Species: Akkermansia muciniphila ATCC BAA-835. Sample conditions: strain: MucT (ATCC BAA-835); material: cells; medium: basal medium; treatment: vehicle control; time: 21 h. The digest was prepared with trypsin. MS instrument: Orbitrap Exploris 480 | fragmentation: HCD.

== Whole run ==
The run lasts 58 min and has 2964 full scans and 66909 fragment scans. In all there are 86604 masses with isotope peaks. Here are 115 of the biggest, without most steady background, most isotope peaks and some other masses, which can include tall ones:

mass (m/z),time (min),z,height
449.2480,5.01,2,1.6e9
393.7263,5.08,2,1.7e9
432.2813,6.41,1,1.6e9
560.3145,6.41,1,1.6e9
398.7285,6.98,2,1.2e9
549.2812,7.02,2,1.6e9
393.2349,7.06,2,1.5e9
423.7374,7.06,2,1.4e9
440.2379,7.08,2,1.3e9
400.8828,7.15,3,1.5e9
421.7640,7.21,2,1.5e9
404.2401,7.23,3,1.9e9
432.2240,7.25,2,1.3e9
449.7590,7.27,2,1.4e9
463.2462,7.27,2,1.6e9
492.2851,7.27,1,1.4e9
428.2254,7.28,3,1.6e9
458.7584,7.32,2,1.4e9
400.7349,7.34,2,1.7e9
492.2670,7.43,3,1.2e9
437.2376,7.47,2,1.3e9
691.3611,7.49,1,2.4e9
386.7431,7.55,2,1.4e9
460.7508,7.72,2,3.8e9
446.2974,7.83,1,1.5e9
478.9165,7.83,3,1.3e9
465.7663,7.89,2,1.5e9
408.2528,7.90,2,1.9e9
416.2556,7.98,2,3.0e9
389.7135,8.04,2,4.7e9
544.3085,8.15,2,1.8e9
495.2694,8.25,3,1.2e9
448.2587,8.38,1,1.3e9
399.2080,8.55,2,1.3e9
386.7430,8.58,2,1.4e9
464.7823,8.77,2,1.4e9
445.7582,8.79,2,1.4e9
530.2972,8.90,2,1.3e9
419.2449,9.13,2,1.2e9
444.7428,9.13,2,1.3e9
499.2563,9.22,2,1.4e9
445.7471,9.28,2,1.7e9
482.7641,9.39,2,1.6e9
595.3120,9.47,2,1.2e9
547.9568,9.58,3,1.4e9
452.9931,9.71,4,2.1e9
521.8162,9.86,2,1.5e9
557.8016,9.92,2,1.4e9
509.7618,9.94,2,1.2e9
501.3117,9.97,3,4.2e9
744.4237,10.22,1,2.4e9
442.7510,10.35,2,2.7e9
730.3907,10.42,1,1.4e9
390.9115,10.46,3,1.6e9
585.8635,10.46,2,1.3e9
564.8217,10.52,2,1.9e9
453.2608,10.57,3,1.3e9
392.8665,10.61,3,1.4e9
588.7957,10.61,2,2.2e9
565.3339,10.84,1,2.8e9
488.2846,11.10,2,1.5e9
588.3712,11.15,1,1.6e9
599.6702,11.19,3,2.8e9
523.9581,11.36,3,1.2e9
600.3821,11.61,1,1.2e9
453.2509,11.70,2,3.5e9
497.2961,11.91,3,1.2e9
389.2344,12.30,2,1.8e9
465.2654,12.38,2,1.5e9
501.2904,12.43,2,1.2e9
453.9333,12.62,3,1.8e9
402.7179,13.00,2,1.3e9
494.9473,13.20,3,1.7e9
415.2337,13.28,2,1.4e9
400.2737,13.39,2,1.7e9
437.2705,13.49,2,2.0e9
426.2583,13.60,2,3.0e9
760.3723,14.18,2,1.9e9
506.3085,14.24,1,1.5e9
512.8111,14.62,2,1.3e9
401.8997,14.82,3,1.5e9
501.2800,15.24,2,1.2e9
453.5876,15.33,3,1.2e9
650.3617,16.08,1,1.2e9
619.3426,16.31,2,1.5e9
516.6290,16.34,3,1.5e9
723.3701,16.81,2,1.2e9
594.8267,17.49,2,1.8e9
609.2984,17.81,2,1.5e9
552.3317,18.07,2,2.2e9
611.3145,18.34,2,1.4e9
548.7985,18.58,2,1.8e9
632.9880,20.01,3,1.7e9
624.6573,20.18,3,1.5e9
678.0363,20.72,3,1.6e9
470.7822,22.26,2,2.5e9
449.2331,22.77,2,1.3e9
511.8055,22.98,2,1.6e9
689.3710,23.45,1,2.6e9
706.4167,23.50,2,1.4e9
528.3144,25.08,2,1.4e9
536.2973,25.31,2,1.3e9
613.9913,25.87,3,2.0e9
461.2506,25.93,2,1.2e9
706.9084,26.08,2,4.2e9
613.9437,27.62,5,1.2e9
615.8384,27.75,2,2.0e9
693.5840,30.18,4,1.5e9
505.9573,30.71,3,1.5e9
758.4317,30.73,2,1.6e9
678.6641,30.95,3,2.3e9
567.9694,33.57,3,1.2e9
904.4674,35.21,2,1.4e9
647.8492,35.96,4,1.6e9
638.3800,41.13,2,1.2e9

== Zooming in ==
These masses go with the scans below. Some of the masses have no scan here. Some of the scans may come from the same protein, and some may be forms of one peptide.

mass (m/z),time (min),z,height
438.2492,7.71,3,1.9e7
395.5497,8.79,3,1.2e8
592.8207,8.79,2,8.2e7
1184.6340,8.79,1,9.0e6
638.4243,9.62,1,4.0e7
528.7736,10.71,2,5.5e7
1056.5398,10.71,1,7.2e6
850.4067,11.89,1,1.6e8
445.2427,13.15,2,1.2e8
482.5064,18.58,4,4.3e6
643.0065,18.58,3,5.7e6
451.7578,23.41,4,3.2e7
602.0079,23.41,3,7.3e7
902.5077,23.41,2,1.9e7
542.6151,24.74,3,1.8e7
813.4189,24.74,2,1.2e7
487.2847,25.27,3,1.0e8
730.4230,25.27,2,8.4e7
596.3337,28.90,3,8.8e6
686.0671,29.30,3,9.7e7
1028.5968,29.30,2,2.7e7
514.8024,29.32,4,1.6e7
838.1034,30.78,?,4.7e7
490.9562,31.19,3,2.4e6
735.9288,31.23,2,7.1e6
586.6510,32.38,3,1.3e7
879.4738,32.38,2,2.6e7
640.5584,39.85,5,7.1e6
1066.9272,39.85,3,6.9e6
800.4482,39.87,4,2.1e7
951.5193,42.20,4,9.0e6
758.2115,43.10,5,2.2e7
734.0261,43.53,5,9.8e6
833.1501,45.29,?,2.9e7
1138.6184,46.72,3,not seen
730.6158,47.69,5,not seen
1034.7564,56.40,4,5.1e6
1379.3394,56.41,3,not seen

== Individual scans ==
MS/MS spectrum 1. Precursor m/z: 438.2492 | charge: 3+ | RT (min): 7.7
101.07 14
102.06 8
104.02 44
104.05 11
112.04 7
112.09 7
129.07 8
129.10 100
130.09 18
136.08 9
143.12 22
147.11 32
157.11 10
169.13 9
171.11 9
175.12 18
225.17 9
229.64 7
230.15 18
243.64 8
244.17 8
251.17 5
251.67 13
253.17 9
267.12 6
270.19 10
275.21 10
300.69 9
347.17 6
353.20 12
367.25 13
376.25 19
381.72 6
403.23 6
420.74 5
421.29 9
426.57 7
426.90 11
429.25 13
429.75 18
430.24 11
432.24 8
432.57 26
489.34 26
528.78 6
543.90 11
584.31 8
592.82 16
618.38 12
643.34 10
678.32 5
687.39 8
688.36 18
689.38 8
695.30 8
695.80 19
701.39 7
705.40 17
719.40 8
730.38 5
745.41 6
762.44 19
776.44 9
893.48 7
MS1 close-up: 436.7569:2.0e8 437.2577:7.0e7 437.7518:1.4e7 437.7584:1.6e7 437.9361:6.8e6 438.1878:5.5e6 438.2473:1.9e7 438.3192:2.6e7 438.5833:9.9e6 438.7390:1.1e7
First choice: KKYMGSELTKK
Confidence: very strong
Source protein: D-3-phosphoglycerate dehydrogenase (Amuc_0705, B2UQ07)
Annotation: 102.06 immonium E, 104.05 immonium M, 129.10 b2++, 130.09 y1-NH3, 136.08 immonium Y, 147.11 y1, 230.15 internal TK, 275.21 y2, 300.69 y5-H2O++, 376.25 y3, 381.72 y7++, 403.23 b3-NH3, 432.24 p-H2O+++, 432.57 p-NH3+++, 489.34 y4, 528.78 y9++, 584.31 y10-NH3++, 592.82 y10++, 618.38 y5, 678.32 b6-NH3, 745.41 y7-NH3, 762.44 y7, 893.48 y8

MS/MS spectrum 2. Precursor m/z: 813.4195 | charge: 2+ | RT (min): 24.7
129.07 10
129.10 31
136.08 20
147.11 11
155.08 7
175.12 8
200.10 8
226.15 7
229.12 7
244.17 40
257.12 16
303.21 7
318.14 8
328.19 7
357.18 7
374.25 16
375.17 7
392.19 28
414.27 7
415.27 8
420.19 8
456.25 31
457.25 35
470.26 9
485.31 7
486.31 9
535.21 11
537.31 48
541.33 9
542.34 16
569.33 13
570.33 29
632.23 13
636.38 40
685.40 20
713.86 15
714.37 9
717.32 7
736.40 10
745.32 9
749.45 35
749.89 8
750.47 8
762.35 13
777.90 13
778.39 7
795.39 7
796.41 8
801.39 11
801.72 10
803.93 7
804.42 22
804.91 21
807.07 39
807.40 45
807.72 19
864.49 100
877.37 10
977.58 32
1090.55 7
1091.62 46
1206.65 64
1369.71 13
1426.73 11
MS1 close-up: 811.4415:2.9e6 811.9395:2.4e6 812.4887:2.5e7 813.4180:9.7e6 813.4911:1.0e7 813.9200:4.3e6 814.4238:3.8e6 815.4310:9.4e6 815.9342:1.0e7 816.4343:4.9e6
First choice: AGAGYDNIDIVYARK
Confidence: very strong
Source protein: D-3-phosphoglycerate dehydrogenase (Amuc_0705, B2UQ07)
Annotation: 129.07 b2, 129.10 y1-H2O, 136.08 immonium Y, 147.11 y1, 200.10 b3, 257.12 b4, 303.21 y2, 328.19 internal DIV, 374.25 y3, 392.19 a5, 420.19 b5, 456.25 internal NIDI, 535.21 b6, 537.31 y4, 632.23 b7-NH3, 636.38 y5, 745.32 b8-NH3, 762.35 b8, 777.90 y14++, 804.42 p-H2O++, 804.91 p-NH3++, 864.49 y7, 877.37 b9, 977.58 y8, 1091.62 y9, 1206.65 y10, 1369.71 y11, 1426.73 y12

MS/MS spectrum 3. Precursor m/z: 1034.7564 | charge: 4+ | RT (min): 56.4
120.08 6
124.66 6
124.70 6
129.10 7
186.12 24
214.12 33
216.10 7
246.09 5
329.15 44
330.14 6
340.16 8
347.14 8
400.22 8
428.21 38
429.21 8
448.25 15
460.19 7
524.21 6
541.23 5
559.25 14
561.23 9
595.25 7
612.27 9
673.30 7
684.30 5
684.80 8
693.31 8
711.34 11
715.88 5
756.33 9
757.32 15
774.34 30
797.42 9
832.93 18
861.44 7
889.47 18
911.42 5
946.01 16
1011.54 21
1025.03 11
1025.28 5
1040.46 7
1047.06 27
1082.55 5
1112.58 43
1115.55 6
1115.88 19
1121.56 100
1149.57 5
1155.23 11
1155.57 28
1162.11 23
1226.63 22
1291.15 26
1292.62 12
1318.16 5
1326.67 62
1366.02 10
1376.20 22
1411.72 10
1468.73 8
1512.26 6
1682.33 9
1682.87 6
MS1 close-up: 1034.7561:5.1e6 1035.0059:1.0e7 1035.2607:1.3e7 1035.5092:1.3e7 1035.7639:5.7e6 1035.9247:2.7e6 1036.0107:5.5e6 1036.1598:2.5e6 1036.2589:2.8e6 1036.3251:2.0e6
First choice: NVDVMNTPGANSNAVAEEVMAMILAYYRHIVQADATTR
Confidence: very strong
Source protein: D-3-phosphoglycerate dehydrogenase (Amuc_0705, B2UQ07)
Annotation: 186.12 a2, 214.12 b2, 216.10 internal NT, 246.09 internal MN, 329.15 b3, 330.14 internal GANS, 340.16 internal PGAN, 347.14 internal MNT, 400.22 a4, 428.21 b4, 448.25 y4, 460.19 internal DVMN, 541.23 internal PGANSN, 559.25 b5, 673.30 b6, 715.88 y12++, 756.33 b7-H2O, 757.32 b7-NH3, 774.34 b7, 797.42 y13++, 832.93 y14++, 861.44 y8, 889.47 y15++, 946.01 y16++, 1011.54 y17++, 1047.06 y18++, 1112.58 y19++, 1121.56 y31+++, 1155.23 y32+++, 1155.57 y32+++ isotope, 1162.11 y20++, 1226.63 y21++, 1291.15 y22++, 1318.16 y23-NH3++, 1326.67 y23++, 1376.20 y24++, 1411.72 y25++, 1468.73 y26++, 1512.26 y27++

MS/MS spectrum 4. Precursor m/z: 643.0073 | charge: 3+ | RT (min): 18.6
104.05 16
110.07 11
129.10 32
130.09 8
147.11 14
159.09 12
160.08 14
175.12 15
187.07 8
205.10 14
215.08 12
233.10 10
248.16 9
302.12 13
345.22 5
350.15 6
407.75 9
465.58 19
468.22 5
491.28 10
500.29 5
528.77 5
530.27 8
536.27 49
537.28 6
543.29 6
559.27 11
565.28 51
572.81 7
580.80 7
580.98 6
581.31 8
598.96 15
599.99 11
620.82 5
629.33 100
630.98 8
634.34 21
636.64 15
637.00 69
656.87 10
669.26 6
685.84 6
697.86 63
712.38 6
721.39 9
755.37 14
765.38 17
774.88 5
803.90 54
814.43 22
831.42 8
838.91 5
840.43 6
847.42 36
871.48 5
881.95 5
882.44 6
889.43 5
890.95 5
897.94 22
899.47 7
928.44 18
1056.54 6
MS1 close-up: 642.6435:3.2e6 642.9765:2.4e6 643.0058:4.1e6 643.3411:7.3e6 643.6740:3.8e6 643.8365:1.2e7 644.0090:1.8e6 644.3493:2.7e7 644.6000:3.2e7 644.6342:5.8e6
First choice: EGLWEKKKYMGSELTK
Confidence: very strong
Source protein: D-3-phosphoglycerate dehydrogenase (Amuc_0705, B2UQ07)
Annotation: 104.05 immonium M, 129.10 y1-H2O, 130.09 y1-NH3, 147.11 y1, 159.09 immonium W, 187.07 b2, 248.16 y2, 468.22 b4-H2O, 491.28 b8-H2O++, 500.29 b8++, 528.77 y9++, 543.29 y13+++, 572.81 b9-H2O++, 580.98 y14+++, 581.31 y14+++ isotope, 599.99 y15+++, 634.34 y6, 637.00 p-H2O+++, 656.87 y11++, 712.38 y12-H2O++, 721.39 y12++, 765.38 y7, 774.88 b13-H2O++, 814.43 y13++, 831.42 b14-H2O++, 840.43 b14++, 881.95 b15-H2O++, 882.44 b15-NH3++, 890.95 b15++, 928.44 y8, 1056.54 y9

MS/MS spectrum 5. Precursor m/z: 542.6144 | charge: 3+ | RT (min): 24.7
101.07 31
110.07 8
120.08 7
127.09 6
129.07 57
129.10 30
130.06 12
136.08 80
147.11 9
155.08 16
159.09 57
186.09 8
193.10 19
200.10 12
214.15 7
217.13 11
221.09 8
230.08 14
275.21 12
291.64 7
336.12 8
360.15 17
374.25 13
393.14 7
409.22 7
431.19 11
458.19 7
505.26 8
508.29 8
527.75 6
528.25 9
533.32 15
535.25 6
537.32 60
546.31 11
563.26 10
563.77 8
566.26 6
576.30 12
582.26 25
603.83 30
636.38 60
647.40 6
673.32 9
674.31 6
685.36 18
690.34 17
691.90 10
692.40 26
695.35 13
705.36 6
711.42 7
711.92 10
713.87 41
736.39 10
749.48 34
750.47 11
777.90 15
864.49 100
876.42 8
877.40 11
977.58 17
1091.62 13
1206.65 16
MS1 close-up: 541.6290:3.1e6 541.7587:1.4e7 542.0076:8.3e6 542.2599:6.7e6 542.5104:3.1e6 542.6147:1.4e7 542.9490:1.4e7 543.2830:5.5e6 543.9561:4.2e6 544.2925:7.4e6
Same neutral mass as scan 2, at another charge and at about the same time. Shared peaks include that scan's y3, y4, y5, y7, y8, y9, y10 and y14++.
First choice: AGAGYDNIDIVYARK
Confidence: very strong
Source protein: D-3-phosphoglycerate dehydrogenase (Amuc_0705, B2UQ07)
Annotation: 101.07 a2, 129.07 b2, 129.10 y1-H2O, 136.08 immonium Y, 147.11 y1, 186.09 internal GAG, 193.10 internal GY-CO, 200.10 b3, 221.09 internal GY, 230.08 internal DN, 336.12 internal GYD, 374.25 y3, 393.14 internal YDN, 458.19 internal DNID, 537.32 y4, 546.31 y9++, 603.83 y10++, 636.38 y5, 685.36 y11++, 705.36 y12-NH3++, 713.87 y12++, 777.90 y14++, 864.49 y7, 977.58 y8, 1091.62 y9, 1206.65 y10
Likely also present: NKDSHIPFDAYWNADDKK/4 at m/z 541.76, with 275.21 y2, 505.26 y4, 576.30 y5, 582.26 b5, 690.34 y6, 695.35 b6, 876.42 y7

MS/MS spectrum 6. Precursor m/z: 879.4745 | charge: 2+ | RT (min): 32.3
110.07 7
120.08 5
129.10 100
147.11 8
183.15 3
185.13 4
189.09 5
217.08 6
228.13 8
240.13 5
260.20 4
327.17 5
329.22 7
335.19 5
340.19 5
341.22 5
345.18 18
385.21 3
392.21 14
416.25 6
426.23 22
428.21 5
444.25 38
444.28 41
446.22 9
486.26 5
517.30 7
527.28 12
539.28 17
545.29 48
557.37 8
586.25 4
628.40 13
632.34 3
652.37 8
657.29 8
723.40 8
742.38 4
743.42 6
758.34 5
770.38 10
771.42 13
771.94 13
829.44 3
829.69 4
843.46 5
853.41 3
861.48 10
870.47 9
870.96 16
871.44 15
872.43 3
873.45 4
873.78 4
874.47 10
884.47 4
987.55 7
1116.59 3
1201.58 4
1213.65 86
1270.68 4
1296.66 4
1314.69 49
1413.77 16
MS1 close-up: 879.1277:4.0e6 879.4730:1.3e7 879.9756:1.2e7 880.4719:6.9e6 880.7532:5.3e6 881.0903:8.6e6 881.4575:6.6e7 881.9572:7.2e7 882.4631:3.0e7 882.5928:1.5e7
First choice: SEKVTPEIMDALPSLK
Confidence: very strong
Source protein: D-3-phosphoglycerate dehydrogenase (Amuc_0705, B2UQ07)
Annotation: 129.10 y1-H2O, 147.11 y1, 185.13 internal AL, 189.09 a2, 217.08 b2, 260.20 y2, 327.17 b3-H2O, 329.22 y3-H2O, 340.19 internal PEI, 345.18 b3, 416.25 a4, 426.23 b4-H2O, 444.25 b4, 444.28 y4, 517.30 a5, 527.28 b5-H2O, 545.29 b5, 557.37 y5, 586.25 internal PEIMD, 628.40 y6, 657.29 internal PEIMDA, 743.42 y7, 771.42 y14++, 870.47 p-H2O++, 870.96 p-NH3++, 874.47 y8, 884.47 b8, 987.55 y9, 1116.59 y10, 1201.58 b11, 1213.65 y11, 1296.66 b12-H2O, 1314.69 y12, 1413.77 y13

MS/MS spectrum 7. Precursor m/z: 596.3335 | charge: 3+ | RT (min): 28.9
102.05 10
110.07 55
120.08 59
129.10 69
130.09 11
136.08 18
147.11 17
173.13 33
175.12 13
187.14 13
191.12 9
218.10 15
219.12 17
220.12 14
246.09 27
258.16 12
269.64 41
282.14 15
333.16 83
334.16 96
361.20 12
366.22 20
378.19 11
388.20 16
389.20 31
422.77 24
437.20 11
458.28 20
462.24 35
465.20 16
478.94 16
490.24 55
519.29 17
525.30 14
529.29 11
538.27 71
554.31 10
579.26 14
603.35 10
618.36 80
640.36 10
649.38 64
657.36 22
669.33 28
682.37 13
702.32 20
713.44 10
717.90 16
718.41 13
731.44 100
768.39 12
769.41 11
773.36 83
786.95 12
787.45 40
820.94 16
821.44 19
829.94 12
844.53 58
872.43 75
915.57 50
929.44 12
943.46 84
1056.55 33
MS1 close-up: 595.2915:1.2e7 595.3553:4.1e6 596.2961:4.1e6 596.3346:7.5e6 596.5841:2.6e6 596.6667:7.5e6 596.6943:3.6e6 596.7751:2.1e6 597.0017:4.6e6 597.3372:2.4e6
First choice: [-17.0265]-QVAAHPDAVALIVRSEK
Confidence: very strong
Source protein: D-3-phosphoglycerate dehydrogenase (Amuc_0705, B2UQ07)
Annotation: 102.05 immonium E, 110.07 immonium H, 129.10 y1-H2O, 130.09 y1-NH3, 147.11 y1, 282.14 b3, 366.22 y6++, 422.77 y7++, 458.28 y8++, 462.24 a5, 490.24 b5, 519.29 y4, 618.36 y5, 649.38 y12++, 702.32 b7, 713.44 y6-H2O, 717.90 y13++, 731.44 y6, 773.36 b8, 820.94 b16++, 821.44 b16++ isotope, 844.53 y7, 872.43 b9, 915.57 y8, 943.46 b10, 1056.55 b11

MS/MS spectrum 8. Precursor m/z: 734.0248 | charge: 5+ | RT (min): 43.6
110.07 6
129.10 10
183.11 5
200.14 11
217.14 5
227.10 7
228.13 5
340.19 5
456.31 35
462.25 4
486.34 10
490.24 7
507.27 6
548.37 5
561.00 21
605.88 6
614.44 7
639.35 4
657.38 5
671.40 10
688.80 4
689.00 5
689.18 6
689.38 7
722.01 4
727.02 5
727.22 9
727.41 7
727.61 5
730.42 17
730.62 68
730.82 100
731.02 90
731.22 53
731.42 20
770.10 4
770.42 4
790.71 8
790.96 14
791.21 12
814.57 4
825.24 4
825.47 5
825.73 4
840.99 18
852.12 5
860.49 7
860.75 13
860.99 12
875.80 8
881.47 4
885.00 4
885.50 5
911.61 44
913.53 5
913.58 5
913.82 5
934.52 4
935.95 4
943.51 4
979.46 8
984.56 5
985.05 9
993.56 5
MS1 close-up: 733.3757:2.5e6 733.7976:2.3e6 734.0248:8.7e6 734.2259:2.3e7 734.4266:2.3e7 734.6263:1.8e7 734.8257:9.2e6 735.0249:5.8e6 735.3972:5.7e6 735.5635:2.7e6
First choice: QVAAHPDAVALIVRSEKVTPEIMDALPSLKLVVR
Confidence: strong
Source protein: D-3-phosphoglycerate dehydrogenase (Amuc_0705, B2UQ07)
Annotation: 110.07 immonium H, 200.14 a2, 228.13 b2, 340.19 internal PEI, 456.31 y8++, 486.34 y4, 490.24 b5-NH3, 507.27 b5, 548.37 y10++, 561.00 y15+++, 605.88 y11++, 614.44 y5, 671.40 y12++, 730.42 p-H2O^5, 730.62 p-NH3^5, 730.82 p-NH3^5 isotope, 731.02 p-NH3^5 2nd isotope, 731.22 p-NH3^5 3rd isotope, 840.99 y15++, 881.47 b25+++, 911.61 y8, 934.52 b18-NH3++, 984.56 b19-H2O++, 985.05 b19-NH3++, 993.56 b19++

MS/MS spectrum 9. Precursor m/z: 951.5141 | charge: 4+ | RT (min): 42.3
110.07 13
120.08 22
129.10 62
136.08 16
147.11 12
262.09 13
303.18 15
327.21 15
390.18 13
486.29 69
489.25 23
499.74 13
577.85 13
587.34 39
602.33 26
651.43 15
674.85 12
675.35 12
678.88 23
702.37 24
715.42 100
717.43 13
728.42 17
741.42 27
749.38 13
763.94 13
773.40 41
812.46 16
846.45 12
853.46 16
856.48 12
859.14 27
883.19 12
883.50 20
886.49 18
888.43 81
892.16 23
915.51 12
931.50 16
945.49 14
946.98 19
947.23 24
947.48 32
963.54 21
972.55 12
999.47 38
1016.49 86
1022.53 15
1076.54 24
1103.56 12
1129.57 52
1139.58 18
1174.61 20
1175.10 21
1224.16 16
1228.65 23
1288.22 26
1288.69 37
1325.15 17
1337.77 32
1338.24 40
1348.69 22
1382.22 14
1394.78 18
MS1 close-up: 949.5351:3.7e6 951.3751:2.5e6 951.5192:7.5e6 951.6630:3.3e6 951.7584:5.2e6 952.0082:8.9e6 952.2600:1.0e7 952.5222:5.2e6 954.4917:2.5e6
First choice: M[+15.9949]NKVLIPTKLSDVAANTLKTAGYEVIQDADTPLEK
Confidence: very strong
Source protein: D-3-phosphoglycerate dehydrogenase (Amuc_0705, B2UQ07)
Annotation: 129.10 y1-H2O, 136.08 immonium Y, 147.11 y1, 262.09 b2, 327.21 internal PTK, 390.18 b3, 486.29 y4, 489.25 b4, 499.74 y9-H2O++, 577.85 b10++, 587.34 y5, 602.33 b5, 678.88 b12++, 702.37 y6, 715.42 b6, 728.42 b13++, 763.94 b14++, 773.40 y7, 856.48 b16++, 859.14 b24+++, 888.43 y8, 892.16 b25+++, 963.54 b18++, 972.55 b27+++, 999.47 y9-NH3, 1016.49 y9, 1103.56 y20++, 1129.57 y10, 1174.61 y22++, 1228.65 y11, 1325.15 y25++

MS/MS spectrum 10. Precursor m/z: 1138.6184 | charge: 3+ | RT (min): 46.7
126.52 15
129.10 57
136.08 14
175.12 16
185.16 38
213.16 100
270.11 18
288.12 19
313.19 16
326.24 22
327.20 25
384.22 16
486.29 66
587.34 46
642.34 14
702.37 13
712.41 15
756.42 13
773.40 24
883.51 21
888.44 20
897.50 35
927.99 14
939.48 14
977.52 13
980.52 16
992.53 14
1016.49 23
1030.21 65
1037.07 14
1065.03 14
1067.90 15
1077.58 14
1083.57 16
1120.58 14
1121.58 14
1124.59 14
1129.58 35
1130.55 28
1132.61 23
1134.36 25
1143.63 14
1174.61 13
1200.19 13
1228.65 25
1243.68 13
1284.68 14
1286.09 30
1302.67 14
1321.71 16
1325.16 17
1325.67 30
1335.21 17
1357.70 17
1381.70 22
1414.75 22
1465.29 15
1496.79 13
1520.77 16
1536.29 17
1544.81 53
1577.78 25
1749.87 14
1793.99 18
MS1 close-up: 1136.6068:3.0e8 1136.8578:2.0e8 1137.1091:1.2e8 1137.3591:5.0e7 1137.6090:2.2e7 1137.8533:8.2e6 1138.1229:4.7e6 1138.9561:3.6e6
Relative to scan 9, this peptide measures about 389.19 Da lighter. Shared peaks include that scan's y6, y7, y8, y9, y10, y11, y22++ and y25++.
First choice: VLIPTKLSDVAANTLKTAGYEVIQDADTPLEK
Confidence: very strong
Source protein: D-3-phosphoglycerate dehydrogenase (Amuc_0705, B2UQ07)
Annotation: 129.10 y1-H2O, 136.08 immonium Y, 185.16 a2, 213.16 b2, 270.11 internal ADT-H2O, 288.12 internal ADT, 326.24 b3, 327.20 internal PTK, 486.29 y4, 587.34 y5, 702.37 y6, 712.41 b14++, 773.40 y7, 883.51 b17++, 888.44 y8, 939.48 y17++, 1016.49 y9, 1030.21 y29+++, 1067.90 y30+++, 1129.58 y10, 1130.55 y21-NH3++, 1132.61 p-H2O+++, 1174.61 y22++, 1228.65 y11, 1325.16 y25++, 1325.67 y25++ isotope, 1357.70 y12, 1381.70 y26++, 1520.77 y13, 1536.29 y29-NH3++, 1544.81 y29++, 1577.78 y14, 1749.87 y16

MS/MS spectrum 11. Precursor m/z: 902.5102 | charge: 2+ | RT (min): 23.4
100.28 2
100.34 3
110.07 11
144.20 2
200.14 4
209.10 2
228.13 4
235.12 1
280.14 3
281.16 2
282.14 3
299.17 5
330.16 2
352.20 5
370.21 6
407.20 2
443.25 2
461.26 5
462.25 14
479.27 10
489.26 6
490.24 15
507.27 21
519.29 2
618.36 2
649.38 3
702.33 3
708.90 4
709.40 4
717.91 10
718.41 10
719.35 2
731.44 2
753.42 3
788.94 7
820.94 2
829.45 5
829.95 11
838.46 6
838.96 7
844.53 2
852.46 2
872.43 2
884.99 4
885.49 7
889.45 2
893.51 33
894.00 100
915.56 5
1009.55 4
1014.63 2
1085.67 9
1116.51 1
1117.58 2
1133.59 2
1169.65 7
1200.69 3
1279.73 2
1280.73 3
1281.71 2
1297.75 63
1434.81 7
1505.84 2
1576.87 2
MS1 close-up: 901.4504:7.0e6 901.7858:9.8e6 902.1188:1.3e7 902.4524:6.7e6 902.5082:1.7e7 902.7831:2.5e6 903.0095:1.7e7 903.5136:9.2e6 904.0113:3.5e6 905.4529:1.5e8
Relative to scan 7, this peptide measures about 17.03 Da heavier. Shared peaks include scan 7's y4, y5, y6, y7, y8, y12++ and y13++. Moved by the same mass, divided by the ion's charge: scan 7's b3 to 299.17, b5 to 507.27, b7 to 719.35, b9 to 889.45, b16++ to 829.45.
First choice: QVAAHPDAVALIVRSEK
Confidence: very strong
Source protein: D-3-phosphoglycerate dehydrogenase (Amuc_0705, B2UQ07)
Annotation: 110.07 immonium H, 200.14 a2, 209.10 internal AH, 228.13 b2, 235.12 internal HP, 280.14 internal AAH, 281.16 b3-H2O, 282.14 b3-NH3, 299.17 b3, 352.20 b4-H2O, 370.21 b4, 479.27 a5, 489.26 b5-H2O, 490.24 b5-NH3, 507.27 b5, 519.29 y4, 618.36 y5, 649.38 y12++, 702.33 b7-NH3, 708.90 y13-H2O++, 709.40 y13-H2O++ isotope, 717.91 y13++, 718.41 y13++ isotope, 719.35 b7, 731.44 y6, 753.42 y14++, 788.94 y15++, 820.94 b16-NH3++, 829.45 b16++, 844.53 y7, 872.43 b9-NH3, 889.45 b9, 893.51 p-H2O++, 894.00 p-NH3++, 915.56 y8, 1014.63 y9, 1085.67 y10, 1200.69 y11, 1279.73 y12-H2O, 1280.73 y12-NH3, 1297.75 y12, 1434.81 y13, 1505.84 y14, 1576.87 y15

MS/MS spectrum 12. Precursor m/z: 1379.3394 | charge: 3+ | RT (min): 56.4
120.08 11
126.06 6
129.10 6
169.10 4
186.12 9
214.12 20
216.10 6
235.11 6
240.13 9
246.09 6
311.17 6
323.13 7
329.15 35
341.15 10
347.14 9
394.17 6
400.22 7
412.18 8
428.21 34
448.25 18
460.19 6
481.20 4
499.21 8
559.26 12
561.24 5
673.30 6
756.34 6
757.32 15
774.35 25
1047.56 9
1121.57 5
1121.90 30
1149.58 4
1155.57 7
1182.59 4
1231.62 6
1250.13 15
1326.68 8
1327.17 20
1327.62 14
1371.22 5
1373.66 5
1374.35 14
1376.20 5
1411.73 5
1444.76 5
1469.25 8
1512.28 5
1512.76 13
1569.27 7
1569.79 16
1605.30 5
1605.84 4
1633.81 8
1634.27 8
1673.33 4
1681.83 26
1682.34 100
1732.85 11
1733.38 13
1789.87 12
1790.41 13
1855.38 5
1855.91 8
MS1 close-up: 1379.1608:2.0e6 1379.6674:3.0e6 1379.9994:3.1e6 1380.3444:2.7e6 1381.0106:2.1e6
The same neutral mass as scan 3, in a different charge state and at about the same time. Shared peaks include scan 3's b5, b6, b7, y4, y23++, y24++, y25++ and y27++.
First choice: NVDVMNTPGANSNAVAEEVMAMILAYYRHIVQADATTR
Confidence: strong
Source protein: D-3-phosphoglycerate dehydrogenase (Amuc_0705, B2UQ07)
Annotation: 186.12 a2, 214.12 b2, 329.15 b3, 347.14 internal MNT, 428.21 b4, 448.25 y4, 460.19 internal DVMN, 559.26 b5, 673.30 b6, 756.34 b7-H2O, 757.32 b7-NH3, 774.35 b7, 1326.68 y23++, 1327.17 y23++ isotope, 1373.66 p-NH3+++, 1376.20 y24++, 1411.73 y25++, 1512.28 y27++, 1569.27 y28++, 1673.33 y31-NH3++, 1681.83 y31++, 1682.34 y31++ isotope

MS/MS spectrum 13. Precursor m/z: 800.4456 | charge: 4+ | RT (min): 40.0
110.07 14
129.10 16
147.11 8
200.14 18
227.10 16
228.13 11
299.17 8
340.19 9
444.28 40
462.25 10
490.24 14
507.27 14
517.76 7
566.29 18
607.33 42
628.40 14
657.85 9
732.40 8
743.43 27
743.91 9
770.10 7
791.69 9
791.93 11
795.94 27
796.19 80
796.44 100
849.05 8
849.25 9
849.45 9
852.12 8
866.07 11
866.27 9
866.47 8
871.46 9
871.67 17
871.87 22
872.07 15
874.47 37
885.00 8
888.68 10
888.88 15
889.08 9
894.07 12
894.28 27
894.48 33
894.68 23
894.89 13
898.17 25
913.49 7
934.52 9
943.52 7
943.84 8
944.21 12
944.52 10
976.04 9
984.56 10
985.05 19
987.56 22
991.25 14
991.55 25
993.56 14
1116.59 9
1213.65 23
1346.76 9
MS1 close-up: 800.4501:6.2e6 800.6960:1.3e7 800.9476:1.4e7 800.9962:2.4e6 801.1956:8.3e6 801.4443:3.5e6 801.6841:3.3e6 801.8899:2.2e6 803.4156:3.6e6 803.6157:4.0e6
Relative to scan 8, this peptide measures about 467.33 Da lighter. Recurring here: scan 8's b2, b5 and b19++. Moved by the same mass, divided by the ion's charge: scan 8's y8 to 444.28 (y4 here), y15++ to 607.33 (y11++ here).
First choice: QVAAHPDAVALIVRSEKVTPEIMDALPSLK
Confidence: strong
Source protein: D-3-phosphoglycerate dehydrogenase (Amuc_0705, B2UQ07)
Annotation: 110.07 immonium H, 129.10 y1-H2O, 147.11 y1, 200.14 a2, 227.10 internal PE, 228.13 b2, 299.17 b3, 340.19 internal PEI, 444.28 y4, 490.24 b5-NH3, 507.27 b5, 607.33 y11++, 628.40 y6, 657.85 y12++, 743.43 y7, 795.94 p-H2O++++, 796.19 p-NH3++++, 796.44 p-NH3++++ isotope, 874.47 y8, 885.00 b17-NH3++, 898.17 y25+++, 934.52 b18-NH3++, 984.56 b19-H2O++, 985.05 b19-NH3++, 987.56 y9, 993.56 b19++, 1116.59 y10, 1213.65 y11, 1346.76 y25++

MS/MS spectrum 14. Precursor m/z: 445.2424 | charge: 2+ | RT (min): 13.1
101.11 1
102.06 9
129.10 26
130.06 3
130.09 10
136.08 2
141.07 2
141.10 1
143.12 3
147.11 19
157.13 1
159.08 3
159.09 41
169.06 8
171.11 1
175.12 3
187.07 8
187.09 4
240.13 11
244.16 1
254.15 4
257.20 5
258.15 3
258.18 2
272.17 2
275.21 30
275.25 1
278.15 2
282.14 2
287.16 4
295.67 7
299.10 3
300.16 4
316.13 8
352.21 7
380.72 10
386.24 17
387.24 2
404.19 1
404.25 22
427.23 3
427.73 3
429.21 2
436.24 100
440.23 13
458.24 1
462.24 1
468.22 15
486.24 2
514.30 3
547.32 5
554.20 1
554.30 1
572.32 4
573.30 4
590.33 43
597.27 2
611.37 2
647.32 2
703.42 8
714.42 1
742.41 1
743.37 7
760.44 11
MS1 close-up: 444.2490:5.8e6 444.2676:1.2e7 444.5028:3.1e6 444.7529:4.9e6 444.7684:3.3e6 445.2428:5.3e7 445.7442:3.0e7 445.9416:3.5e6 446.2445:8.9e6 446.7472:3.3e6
Compared with scan 4, the neutral mass is about 1037.53 Da lighter. Shared peaks include scan 4's b2 and y1. Moved by the same mass, divided by the ion's charge: scan 4's y13++ to 295.67 (y4++ here).
First choice: EGLWEKK
Confidence: very strong
Source protein: D-3-phosphoglycerate dehydrogenase (Amuc_0705, B2UQ07)
Annotation: 101.11 immonium K, 102.06 a1, 129.10 y1-H2O, 130.09 y1-NH3, 143.12 internal GL-CO, 147.11 y1, 159.08 a2, 159.09 immonium W, 169.06 b2-H2O, 171.11 internal GL, 187.07 b2, 240.13 internal EK-H2O, 257.20 y2-H2O, 258.15 internal EK, 258.18 y2-NH3, 275.21 y2, 282.14 b3-H2O, 287.16 y4-NH3++, 295.67 y4++, 316.13 internal WE, 352.21 y5++, 380.72 y6++, 386.24 y3-H2O, 404.25 y3, 436.24 p-H2O++, 458.24 a4, 468.22 b4-H2O, 486.24 b4, 572.32 y4-H2O, 573.30 y4-NH3, 590.33 y4, 597.27 b5-H2O, 703.42 y5, 743.37 b6, 760.44 y6

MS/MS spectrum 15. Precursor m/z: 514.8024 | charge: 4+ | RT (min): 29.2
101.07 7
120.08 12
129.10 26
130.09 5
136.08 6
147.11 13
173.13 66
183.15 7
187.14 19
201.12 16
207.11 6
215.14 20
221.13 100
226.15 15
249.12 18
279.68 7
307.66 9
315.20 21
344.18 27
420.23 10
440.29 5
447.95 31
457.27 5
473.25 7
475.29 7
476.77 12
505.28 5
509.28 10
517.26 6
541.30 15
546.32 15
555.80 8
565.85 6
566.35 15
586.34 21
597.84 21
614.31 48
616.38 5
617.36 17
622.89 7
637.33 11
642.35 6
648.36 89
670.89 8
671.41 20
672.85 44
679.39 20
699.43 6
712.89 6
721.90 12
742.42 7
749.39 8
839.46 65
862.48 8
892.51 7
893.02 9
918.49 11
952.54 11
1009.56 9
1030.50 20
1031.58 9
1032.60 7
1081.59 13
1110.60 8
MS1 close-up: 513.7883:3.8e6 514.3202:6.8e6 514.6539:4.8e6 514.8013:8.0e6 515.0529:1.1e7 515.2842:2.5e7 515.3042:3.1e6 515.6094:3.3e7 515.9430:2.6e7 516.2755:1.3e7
First choice: MNKVLIPTKLSDVAANTLK
Confidence: very strong
Source protein: D-3-phosphoglycerate dehydrogenase (Amuc_0705, B2UQ07)
Annotation: 129.10 y1-H2O, 130.09 y1-NH3, 147.11 y1, 457.27 y4-H2O, 473.25 b4, 475.29 y4, 546.32 y5, 586.34 b5, 617.36 y6, 670.89 b12++, 679.39 y13++, 699.43 b6, 839.46 b16-H2O++, 918.49 y9, 1031.58 y10
Likely also present: TFTLELPKPPSGEK/3 at m/z 515.28, with 249.12 b2, 517.26 y5, 614.31 y6, 952.54 y9, 1081.59 y10

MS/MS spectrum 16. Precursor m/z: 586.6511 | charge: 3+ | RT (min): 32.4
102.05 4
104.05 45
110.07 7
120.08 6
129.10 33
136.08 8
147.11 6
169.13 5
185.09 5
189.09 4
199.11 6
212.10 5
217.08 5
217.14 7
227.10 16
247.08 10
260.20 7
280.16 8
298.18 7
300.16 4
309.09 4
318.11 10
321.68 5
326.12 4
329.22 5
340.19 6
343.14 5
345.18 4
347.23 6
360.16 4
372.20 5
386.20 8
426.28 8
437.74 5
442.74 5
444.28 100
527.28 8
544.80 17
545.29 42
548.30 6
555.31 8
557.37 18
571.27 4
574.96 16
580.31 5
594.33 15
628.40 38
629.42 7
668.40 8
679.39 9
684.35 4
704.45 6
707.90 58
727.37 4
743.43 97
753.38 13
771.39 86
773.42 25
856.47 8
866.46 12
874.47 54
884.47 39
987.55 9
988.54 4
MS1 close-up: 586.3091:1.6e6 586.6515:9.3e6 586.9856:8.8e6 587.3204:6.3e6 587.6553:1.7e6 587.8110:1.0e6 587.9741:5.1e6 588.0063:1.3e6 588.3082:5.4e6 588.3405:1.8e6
Same neutral mass as scan 6, in a different charge state and at about the same time. The peaks in common include scan 6's y1, y2, y4, y5, y6, y7, y8 and y9.
First choice: SEKVTPEIMDALPSLK
Confidence: very strong
Source protein: D-3-phosphoglycerate dehydrogenase (Amuc_0705, B2UQ07)
Annotation: 102.05 immonium E, 104.05 immonium M, 129.10 y1-H2O, 147.11 y1, 185.09 internal PS, 189.09 a2, 199.11 internal TP, 217.08 b2, 227.10 internal PE, 247.08 internal MD, 260.20 y2, 280.16 internal VTP-H2O, 298.18 internal VTP, 300.16 internal DAL, 318.11 internal MDA, 321.68 b6++, 329.22 y3-H2O, 340.19 internal PEI, 345.18 b3, 347.23 y3, 360.16 internal IMD, 386.20 b7++, 437.74 y8++, 442.74 b8++, 444.28 y4, 527.28 b5-H2O, 545.29 b5, 557.37 y5, 628.40 y6, 743.43 y7, 753.38 b7-H2O, 771.39 b7, 856.47 a8, 866.46 b8-H2O, 874.47 y8, 884.47 b8, 987.55 y9

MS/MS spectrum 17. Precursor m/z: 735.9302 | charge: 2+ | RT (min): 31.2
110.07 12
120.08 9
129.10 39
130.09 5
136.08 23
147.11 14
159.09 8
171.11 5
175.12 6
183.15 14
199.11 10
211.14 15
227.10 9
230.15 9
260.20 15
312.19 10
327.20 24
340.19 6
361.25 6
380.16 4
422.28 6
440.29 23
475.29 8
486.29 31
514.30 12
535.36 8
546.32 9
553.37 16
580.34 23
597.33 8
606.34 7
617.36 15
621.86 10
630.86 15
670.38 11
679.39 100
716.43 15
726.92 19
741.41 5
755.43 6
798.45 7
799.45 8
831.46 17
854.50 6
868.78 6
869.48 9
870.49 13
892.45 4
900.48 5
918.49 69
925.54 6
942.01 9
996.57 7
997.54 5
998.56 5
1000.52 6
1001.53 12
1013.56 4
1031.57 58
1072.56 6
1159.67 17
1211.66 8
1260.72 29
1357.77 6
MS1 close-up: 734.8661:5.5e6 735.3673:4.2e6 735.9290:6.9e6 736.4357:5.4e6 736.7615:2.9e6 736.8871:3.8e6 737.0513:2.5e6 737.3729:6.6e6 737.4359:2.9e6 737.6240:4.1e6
Compared with scan 15, the neutral mass is about 585.33 Da lighter. Shared peaks include that scan's y1, y4, y5, y6, y9, y10 and y13++.
First choice: IPTKLSDVAANTLK
Confidence: very strong
Source protein: D-3-phosphoglycerate dehydrogenase (Amuc_0705, B2UQ07)
Annotation: 129.10 y1-H2O, 130.09 y1-NH3, 147.11 y1, 171.11 internal VA, 183.15 a2, 199.11 internal PT, 211.14 b2, 230.15 internal TK, 260.20 y2, 312.19 b3, 327.20 internal PTK, 361.25 y3, 422.28 b4-H2O, 440.29 b4, 475.29 y4, 535.36 b5-H2O, 546.32 y5, 553.37 b5, 580.34 y11++, 597.33 b12-H2O++, 606.34 b12++, 617.36 y6, 621.86 y12-H2O++, 630.86 y12++, 670.38 y13-H2O++, 679.39 y13++, 716.43 y7, 726.92 p-H2O++, 755.43 b7, 831.46 y8, 854.50 b8, 900.48 y9-H2O, 918.49 y9, 925.54 b9, 996.57 b10, 1013.56 y10-H2O, 1031.57 y10, 1159.67 y11, 1211.66 b12, 1260.72 y12, 1357.77 y13

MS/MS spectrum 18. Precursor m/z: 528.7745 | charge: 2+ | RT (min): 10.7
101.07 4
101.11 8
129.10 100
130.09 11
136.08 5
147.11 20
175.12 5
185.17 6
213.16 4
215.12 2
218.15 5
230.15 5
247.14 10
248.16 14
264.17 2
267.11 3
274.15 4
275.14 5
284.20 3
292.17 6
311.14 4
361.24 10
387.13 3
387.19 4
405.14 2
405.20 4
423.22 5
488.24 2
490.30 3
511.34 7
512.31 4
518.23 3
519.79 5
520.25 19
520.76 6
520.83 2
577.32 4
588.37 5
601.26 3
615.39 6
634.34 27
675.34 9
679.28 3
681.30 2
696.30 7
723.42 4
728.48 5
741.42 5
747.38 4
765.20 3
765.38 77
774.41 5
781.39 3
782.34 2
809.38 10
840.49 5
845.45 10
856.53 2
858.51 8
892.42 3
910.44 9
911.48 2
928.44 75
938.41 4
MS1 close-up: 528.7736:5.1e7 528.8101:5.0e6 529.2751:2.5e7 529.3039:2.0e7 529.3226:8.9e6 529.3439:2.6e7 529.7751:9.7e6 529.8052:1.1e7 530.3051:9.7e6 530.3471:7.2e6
Against scan 4, the neutral mass is about 870.47 Da lighter. Recurring here: that scan's y1, y2, y6, y7 and y8. Shifted by that mass, divided by the ion's charge: that scan's b14++ to 405.20 (b7++ here).
First choice: KYMGSELTK
Confidence: very strong
Source protein: D-3-phosphoglycerate dehydrogenase (Amuc_0705, B2UQ07)
Annotation: 101.11 a1, 129.10 y1-H2O, 130.09 y1-NH3, 136.08 immonium Y, 147.11 y1, 230.15 y2-H2O, 248.16 y2, 264.17 a2, 274.15 b2-H2O, 275.14 b2-NH3, 292.17 b2, 361.24 y3, 387.19 internal GSEL, 405.20 b7++, 577.32 y5, 634.34 y6, 679.28 b6-NH3, 696.30 b6, 747.38 y7-H2O, 765.38 y7, 781.39 a7, 809.38 b7, 892.42 b8-H2O, 910.44 b8, 928.44 y8
Likely also present: VLAVGDEAKR/2 at m/z 529.30, with 175.12 y1, 213.16 b2, 284.20 b3, 675.34 y6, 774.41 y7, 845.45 y8

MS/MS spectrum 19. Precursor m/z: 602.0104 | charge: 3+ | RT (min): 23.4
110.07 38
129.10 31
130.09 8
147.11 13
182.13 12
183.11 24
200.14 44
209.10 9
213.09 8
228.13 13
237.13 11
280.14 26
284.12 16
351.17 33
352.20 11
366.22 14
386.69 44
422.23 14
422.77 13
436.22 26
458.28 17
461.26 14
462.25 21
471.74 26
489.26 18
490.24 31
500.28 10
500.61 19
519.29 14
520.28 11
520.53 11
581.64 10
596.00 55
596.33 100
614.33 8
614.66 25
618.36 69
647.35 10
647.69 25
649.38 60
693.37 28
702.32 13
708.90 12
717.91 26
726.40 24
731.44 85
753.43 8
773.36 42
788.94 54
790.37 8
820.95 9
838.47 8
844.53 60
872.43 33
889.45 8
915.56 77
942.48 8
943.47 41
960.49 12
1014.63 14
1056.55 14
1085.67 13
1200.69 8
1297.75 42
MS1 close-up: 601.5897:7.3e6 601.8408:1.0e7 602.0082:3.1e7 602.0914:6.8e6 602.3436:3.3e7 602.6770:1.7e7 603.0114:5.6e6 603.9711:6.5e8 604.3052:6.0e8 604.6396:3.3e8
The same neutral mass as scan 11, at another charge and at about the same time. Shared peaks include scan 11's y9, y10, y11, y12, y12++, y13++, y14++ and y15++.
First choice: QVAAHPDAVALIVRSEK
Confidence: very strong
Source protein: D-3-phosphoglycerate dehydrogenase (Amuc_0705, B2UQ07)
Annotation: 110.07 immonium H, 129.10 y1-H2O, 130.09 y1-NH3, 147.11 y1, 200.14 a2, 209.10 internal AH, 213.09 internal PD, 228.13 b2, 280.14 internal AAH, 284.12 internal PDA, 351.17 b7-H2O++, 352.20 b4-H2O, 366.22 y6++, 386.69 b8-H2O++, 422.77 y7++, 436.22 b9-H2O++, 458.28 y8++, 471.74 b10-H2O++, 489.26 b5-H2O, 490.24 b5-NH3, 519.29 y4, 596.00 p-H2O+++, 596.33 p-NH3+++, 618.36 y5, 649.38 y12++, 702.32 b7-NH3, 708.90 y13-H2O++, 717.91 y13++, 731.44 y6, 753.43 y14++, 773.36 b8-NH3, 788.94 y15++, 838.47 y16++, 844.53 y7, 872.43 b9-NH3, 889.45 b9, 915.56 y8, 942.48 b10-H2O, 943.47 b10-NH3, 960.49 b10, 1014.63 y9, 1056.55 b11-NH3, 1085.67 y10, 1200.69 y11, 1297.75 y12

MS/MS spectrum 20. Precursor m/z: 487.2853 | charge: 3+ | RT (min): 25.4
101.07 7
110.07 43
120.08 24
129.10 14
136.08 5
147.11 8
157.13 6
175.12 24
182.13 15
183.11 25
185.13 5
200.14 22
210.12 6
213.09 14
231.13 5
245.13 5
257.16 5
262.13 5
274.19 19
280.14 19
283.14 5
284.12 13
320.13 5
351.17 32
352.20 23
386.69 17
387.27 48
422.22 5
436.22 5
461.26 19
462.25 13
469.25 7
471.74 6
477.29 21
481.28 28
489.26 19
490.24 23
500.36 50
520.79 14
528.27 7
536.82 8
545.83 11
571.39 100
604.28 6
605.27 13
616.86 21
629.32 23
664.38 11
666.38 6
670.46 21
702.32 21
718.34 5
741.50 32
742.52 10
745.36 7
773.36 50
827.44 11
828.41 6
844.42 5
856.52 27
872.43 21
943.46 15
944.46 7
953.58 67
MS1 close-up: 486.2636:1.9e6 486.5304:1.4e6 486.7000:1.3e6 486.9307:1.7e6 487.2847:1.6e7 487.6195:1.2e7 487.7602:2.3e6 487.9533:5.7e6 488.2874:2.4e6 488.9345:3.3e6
Against scan 11, this peptide measures about 344.17 Da lighter. Moved by the same mass: that scan's y4 to 175.12 (y1 here), y5 to 274.19 (y2 here), y6 to 387.27 (y3 here), y7 to 500.36 (y4 here), y8 to 571.39 (y5 here).
First choice: QVAAHPDAVALIVR
Confidence: very strong
Source protein: D-3-phosphoglycerate dehydrogenase (Amuc_0705, B2UQ07)
Annotation: 101.07 a1, 110.07 immonium H, 157.13 internal AL-CO, 175.12 y1, 185.13 internal AL, 200.14 a2, 210.12 b2-H2O, 213.09 internal PD, 245.13 b5-H2O++, 257.16 y2-NH3, 274.19 y2, 280.14 internal AAH, 284.12 internal PDA, 351.17 b7-H2O++, 352.20 b4-H2O, 386.69 b8-H2O++, 387.27 y3, 477.29 y9++, 481.28 p-H2O+++, 489.26 b5-H2O, 490.24 b5-NH3, 500.36 y4, 536.82 y10-H2O++, 545.83 y10++, 571.39 y5, 616.86 y12++, 670.46 y6, 702.32 b7-NH3, 741.50 y7, 773.36 b8-NH3, 856.52 y8, 872.43 b9-NH3, 943.46 b10-NH3, 953.58 y9

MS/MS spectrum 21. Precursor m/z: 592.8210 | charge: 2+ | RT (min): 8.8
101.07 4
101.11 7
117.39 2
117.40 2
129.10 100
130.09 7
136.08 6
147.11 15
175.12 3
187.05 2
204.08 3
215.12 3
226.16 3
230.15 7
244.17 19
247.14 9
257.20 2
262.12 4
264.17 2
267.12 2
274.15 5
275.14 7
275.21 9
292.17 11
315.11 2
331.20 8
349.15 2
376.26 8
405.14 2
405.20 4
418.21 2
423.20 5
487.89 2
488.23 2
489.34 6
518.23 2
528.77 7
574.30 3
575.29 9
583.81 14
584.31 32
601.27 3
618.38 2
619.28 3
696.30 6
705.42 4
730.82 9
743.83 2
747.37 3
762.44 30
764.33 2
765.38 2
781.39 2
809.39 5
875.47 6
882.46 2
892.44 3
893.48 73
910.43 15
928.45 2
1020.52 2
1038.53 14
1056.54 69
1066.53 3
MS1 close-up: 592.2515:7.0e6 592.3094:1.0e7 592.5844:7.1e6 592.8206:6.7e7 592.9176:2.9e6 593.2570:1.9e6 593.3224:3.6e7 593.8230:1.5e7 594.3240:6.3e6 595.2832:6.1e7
Compared with scan 18, this peptide measures about 128.09 Da heavier. The peaks in common include scan 18's b2, b6, b7, b7++, b8 and y1. Shifted by that mass: scan 18's y2 to 376.26 (y3 here), y3 to 489.34 (y4 here), y5 to 705.42 (y6 here), y6 to 762.44 (y7 here), y7 to 893.48 (y8 here).
First choice: KYMGSELTKK
Confidence: very strong
Source protein: D-3-phosphoglycerate dehydrogenase (Amuc_0705, B2UQ07)
Annotation: 101.11 a1, 129.10 y1-H2O, 130.09 y1-NH3, 136.08 immonium Y, 147.11 y1, 230.15 internal TK, 257.20 y2-H2O, 264.17 a2, 274.15 b2-H2O, 275.14 b2-NH3, 275.21 y2, 292.17 b2, 376.26 y3, 405.20 b7++, 423.20 b3, 489.34 y4, 528.77 y9++, 583.81 p-H2O++, 584.31 p-NH3++, 618.38 y5, 696.30 b6, 705.42 y6, 762.44 y7, 781.39 a7, 809.39 b7, 875.47 y8-H2O, 893.48 y8, 910.43 b8, 1020.52 b9-H2O, 1038.53 b9, 1056.54 y9

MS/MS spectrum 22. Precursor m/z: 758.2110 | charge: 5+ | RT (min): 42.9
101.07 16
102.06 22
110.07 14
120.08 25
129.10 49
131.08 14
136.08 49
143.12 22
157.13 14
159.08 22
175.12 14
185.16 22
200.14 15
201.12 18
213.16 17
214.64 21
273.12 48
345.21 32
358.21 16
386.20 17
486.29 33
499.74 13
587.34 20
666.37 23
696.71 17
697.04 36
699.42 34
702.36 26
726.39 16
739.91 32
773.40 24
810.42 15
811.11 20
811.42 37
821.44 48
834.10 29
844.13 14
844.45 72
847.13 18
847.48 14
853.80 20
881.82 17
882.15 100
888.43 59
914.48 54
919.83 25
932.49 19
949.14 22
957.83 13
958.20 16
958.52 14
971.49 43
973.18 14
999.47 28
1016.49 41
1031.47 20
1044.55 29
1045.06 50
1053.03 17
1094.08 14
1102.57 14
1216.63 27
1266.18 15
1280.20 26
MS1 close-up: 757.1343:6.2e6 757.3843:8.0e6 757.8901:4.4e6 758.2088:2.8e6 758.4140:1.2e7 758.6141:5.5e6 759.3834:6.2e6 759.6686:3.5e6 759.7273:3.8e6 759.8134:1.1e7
Compared with scan 9, this peptide measures about 16.01 Da lighter. Recurring here: that scan's y4, y5, y6, y7, y8 and y9. Shifted by that mass, divided by the ion's charge: scan 9's b6 to 699.42, b24+++ to 853.80.
First choice: MNKVLIPTKLSDVAANTLKTAGYEVIQDADTPLEK
Confidence: weak
Source protein: D-3-phosphoglycerate dehydrogenase (Amuc_0705, B2UQ07), if the peptide is right
Annotation: 101.07 immonium Q, 102.06 immonium E, 129.10 y1-H2O, 136.08 immonium Y, 358.21 internal KTAG, 486.29 y4, 499.74 y9-H2O++, 587.34 y5, 699.42 b6, 702.36 y6, 773.40 y7, 853.80 b24+++, 888.43 y8, 999.47 y9-NH3, 1016.49 y9, 1280.20 b24++

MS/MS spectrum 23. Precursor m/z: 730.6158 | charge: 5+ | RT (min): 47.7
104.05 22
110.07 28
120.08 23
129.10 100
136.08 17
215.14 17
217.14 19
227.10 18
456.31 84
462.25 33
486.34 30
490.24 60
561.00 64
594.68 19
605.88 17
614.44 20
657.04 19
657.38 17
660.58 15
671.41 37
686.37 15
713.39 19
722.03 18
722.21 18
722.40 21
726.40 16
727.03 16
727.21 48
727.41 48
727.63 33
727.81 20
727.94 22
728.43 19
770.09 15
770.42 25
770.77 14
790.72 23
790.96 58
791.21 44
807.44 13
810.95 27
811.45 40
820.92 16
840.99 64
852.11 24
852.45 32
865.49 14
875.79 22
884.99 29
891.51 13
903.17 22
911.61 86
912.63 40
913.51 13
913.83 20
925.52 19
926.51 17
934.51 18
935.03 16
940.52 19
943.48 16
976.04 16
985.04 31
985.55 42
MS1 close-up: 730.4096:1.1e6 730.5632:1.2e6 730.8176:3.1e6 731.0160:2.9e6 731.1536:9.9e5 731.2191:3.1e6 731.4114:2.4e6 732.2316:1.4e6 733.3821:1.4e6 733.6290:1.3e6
Relative to scan 8, this peptide measures about 17.04 Da lighter. Shared peaks include that scan's y4, y5, y8, y8++, y11++, y12++, y15++ and y15+++. Shifted by that mass, divided by the ion's charge: that scan's b19++ to 985.04, b25+++ to 875.79.
First choice: [-17.0265]-QVAAHPDAVALIVRSEKVTPEIMDALPSLKLVVR
Confidence: strong
Source protein: D-3-phosphoglycerate dehydrogenase (Amuc_0705, B2UQ07)
Annotation: 104.05 immonium M, 110.07 immonium H, 227.10 internal PE, 456.31 y8++, 462.25 a5, 486.34 y4, 490.24 b5, 561.00 y15+++, 594.68 y16+++, 605.88 y11++, 614.44 y5, 657.04 b19+++, 671.41 y12++, 727.21 p-NH3^5, 727.41 p-NH3^5 isotope, 727.94 y13++, 770.09 b22+++, 840.99 y15++, 852.11 b24+++, 875.79 b25+++, 884.99 b17++, 891.51 y16++, 911.61 y8, 913.51 b26+++, 925.52 b18-H2O++, 934.51 b18++, 943.48 b10, 976.04 b19-H2O++, 985.04 b19++, 985.55 b19++ isotope

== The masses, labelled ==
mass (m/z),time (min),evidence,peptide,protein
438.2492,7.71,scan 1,KKYMGSELTKK,D-3-phosphoglycerate dehydrogenase (B2UQ07)
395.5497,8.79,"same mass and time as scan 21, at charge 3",KYMGSELTKK,D-3-phosphoglycerate dehydrogenase (B2UQ07)
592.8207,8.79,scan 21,KYMGSELTKK,D-3-phosphoglycerate dehydrogenase (B2UQ07)
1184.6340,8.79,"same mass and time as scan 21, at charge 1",KYMGSELTKK,D-3-phosphoglycerate dehydrogenase (B2UQ07)
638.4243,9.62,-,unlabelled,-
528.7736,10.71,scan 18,KYMGSELTK,D-3-phosphoglycerate dehydrogenase (B2UQ07)
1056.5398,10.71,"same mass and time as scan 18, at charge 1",KYMGSELTK,D-3-phosphoglycerate dehydrogenase (B2UQ07)
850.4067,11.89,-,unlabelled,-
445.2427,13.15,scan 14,EGLWEKK,D-3-phosphoglycerate dehydrogenase (B2UQ07)
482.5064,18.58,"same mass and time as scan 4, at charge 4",EGLWEKKKYMGSELTK,D-3-phosphoglycerate dehydrogenase (B2UQ07)
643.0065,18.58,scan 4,EGLWEKKKYMGSELTK,D-3-phosphoglycerate dehydrogenase (B2UQ07)
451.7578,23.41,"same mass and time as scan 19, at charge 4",QVAAHPDAVALIVRSEK,D-3-phosphoglycerate dehydrogenase (B2UQ07)
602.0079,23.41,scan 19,QVAAHPDAVALIVRSEK,D-3-phosphoglycerate dehydrogenase (B2UQ07)
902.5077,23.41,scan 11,QVAAHPDAVALIVRSEK,D-3-phosphoglycerate dehydrogenase (B2UQ07)
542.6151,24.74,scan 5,AGAGYDNIDIVYARK,D-3-phosphoglycerate dehydrogenase (B2UQ07)
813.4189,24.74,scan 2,AGAGYDNIDIVYARK,D-3-phosphoglycerate dehydrogenase (B2UQ07)
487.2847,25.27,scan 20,QVAAHPDAVALIVR,D-3-phosphoglycerate dehydrogenase (B2UQ07)
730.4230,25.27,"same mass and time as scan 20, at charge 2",QVAAHPDAVALIVR,D-3-phosphoglycerate dehydrogenase (B2UQ07)
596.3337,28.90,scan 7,[-17.0265]-QVAAHPDAVALIVRSEK,D-3-phosphoglycerate dehydrogenase (B2UQ07)
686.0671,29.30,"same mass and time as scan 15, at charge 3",MNKVLIPTKLSDVAANTLK,D-3-phosphoglycerate dehydrogenase (B2UQ07)
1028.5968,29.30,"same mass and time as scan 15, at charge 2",MNKVLIPTKLSDVAANTLK,D-3-phosphoglycerate dehydrogenase (B2UQ07)
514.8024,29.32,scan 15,MNKVLIPTKLSDVAANTLK,D-3-phosphoglycerate dehydrogenase (B2UQ07)
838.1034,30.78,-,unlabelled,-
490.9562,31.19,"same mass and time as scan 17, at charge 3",IPTKLSDVAANTLK,D-3-phosphoglycerate dehydrogenase (B2UQ07)
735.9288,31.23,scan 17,IPTKLSDVAANTLK,D-3-phosphoglycerate dehydrogenase (B2UQ07)
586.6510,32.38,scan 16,SEKVTPEIMDALPSLK,D-3-phosphoglycerate dehydrogenase (B2UQ07)
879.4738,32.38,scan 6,SEKVTPEIMDALPSLK,D-3-phosphoglycerate dehydrogenase (B2UQ07)
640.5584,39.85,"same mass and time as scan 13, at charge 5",QVAAHPDAVALIVRSEKVTPEIMDALPSLK,D-3-phosphoglycerate dehydrogenase (B2UQ07)
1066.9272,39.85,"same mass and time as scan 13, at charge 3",QVAAHPDAVALIVRSEKVTPEIMDALPSLK,D-3-phosphoglycerate dehydrogenase (B2UQ07)
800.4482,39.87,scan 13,QVAAHPDAVALIVRSEKVTPEIMDALPSLK,D-3-phosphoglycerate dehydrogenase (B2UQ07)
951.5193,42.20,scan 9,M[+15.9949]NKVLIPTKLSDVAANTLKTAGYEVIQDADTPLEK,D-3-phosphoglycerate dehydrogenase (B2UQ07)
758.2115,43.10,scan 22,MNKVLIPTKLSDVAANTLKTAGYEVIQDADTPLEK (uncertain),"D-3-phosphoglycerate dehydrogenase (B2UQ07), if the peptide is right"
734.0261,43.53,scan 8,QVAAHPDAVALIVRSEKVTPEIMDALPSLKLVVR,D-3-phosphoglycerate dehydrogenase (B2UQ07)
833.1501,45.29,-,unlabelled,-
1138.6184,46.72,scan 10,VLIPTKLSDVAANTLKTAGYEVIQDADTPLEK,D-3-phosphoglycerate dehydrogenase (B2UQ07)
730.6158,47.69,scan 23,[-17.0265]-QVAAHPDAVALIVRSEKVTPEIMDALPSLKLVVR,D-3-phosphoglycerate dehydrogenase (B2UQ07)
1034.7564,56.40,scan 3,NVDVMNTPGANSNAVAEEVMAMILAYYRHIVQADATTR,D-3-phosphoglycerate dehydrogenase (B2UQ07)
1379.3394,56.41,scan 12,NVDVMNTPGANSNAVAEEVMAMILAYYRHIVQADATTR,D-3-phosphoglycerate dehydrogenase (B2UQ07)

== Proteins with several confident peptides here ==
- Scans 1, 2, 3, 4, 5, 6, 7, 8, 9, 10, 11, 12, 13, 14, 15, 16, 17, 18, 19, 20, 21 and 23: 16 peptides of D-3-phosphoglycerate dehydrogenase (Amuc_0705, B2UQ07). These scans cover residues 1-84 and 86-140 of its 523 residues. Scan 22 may belong here too.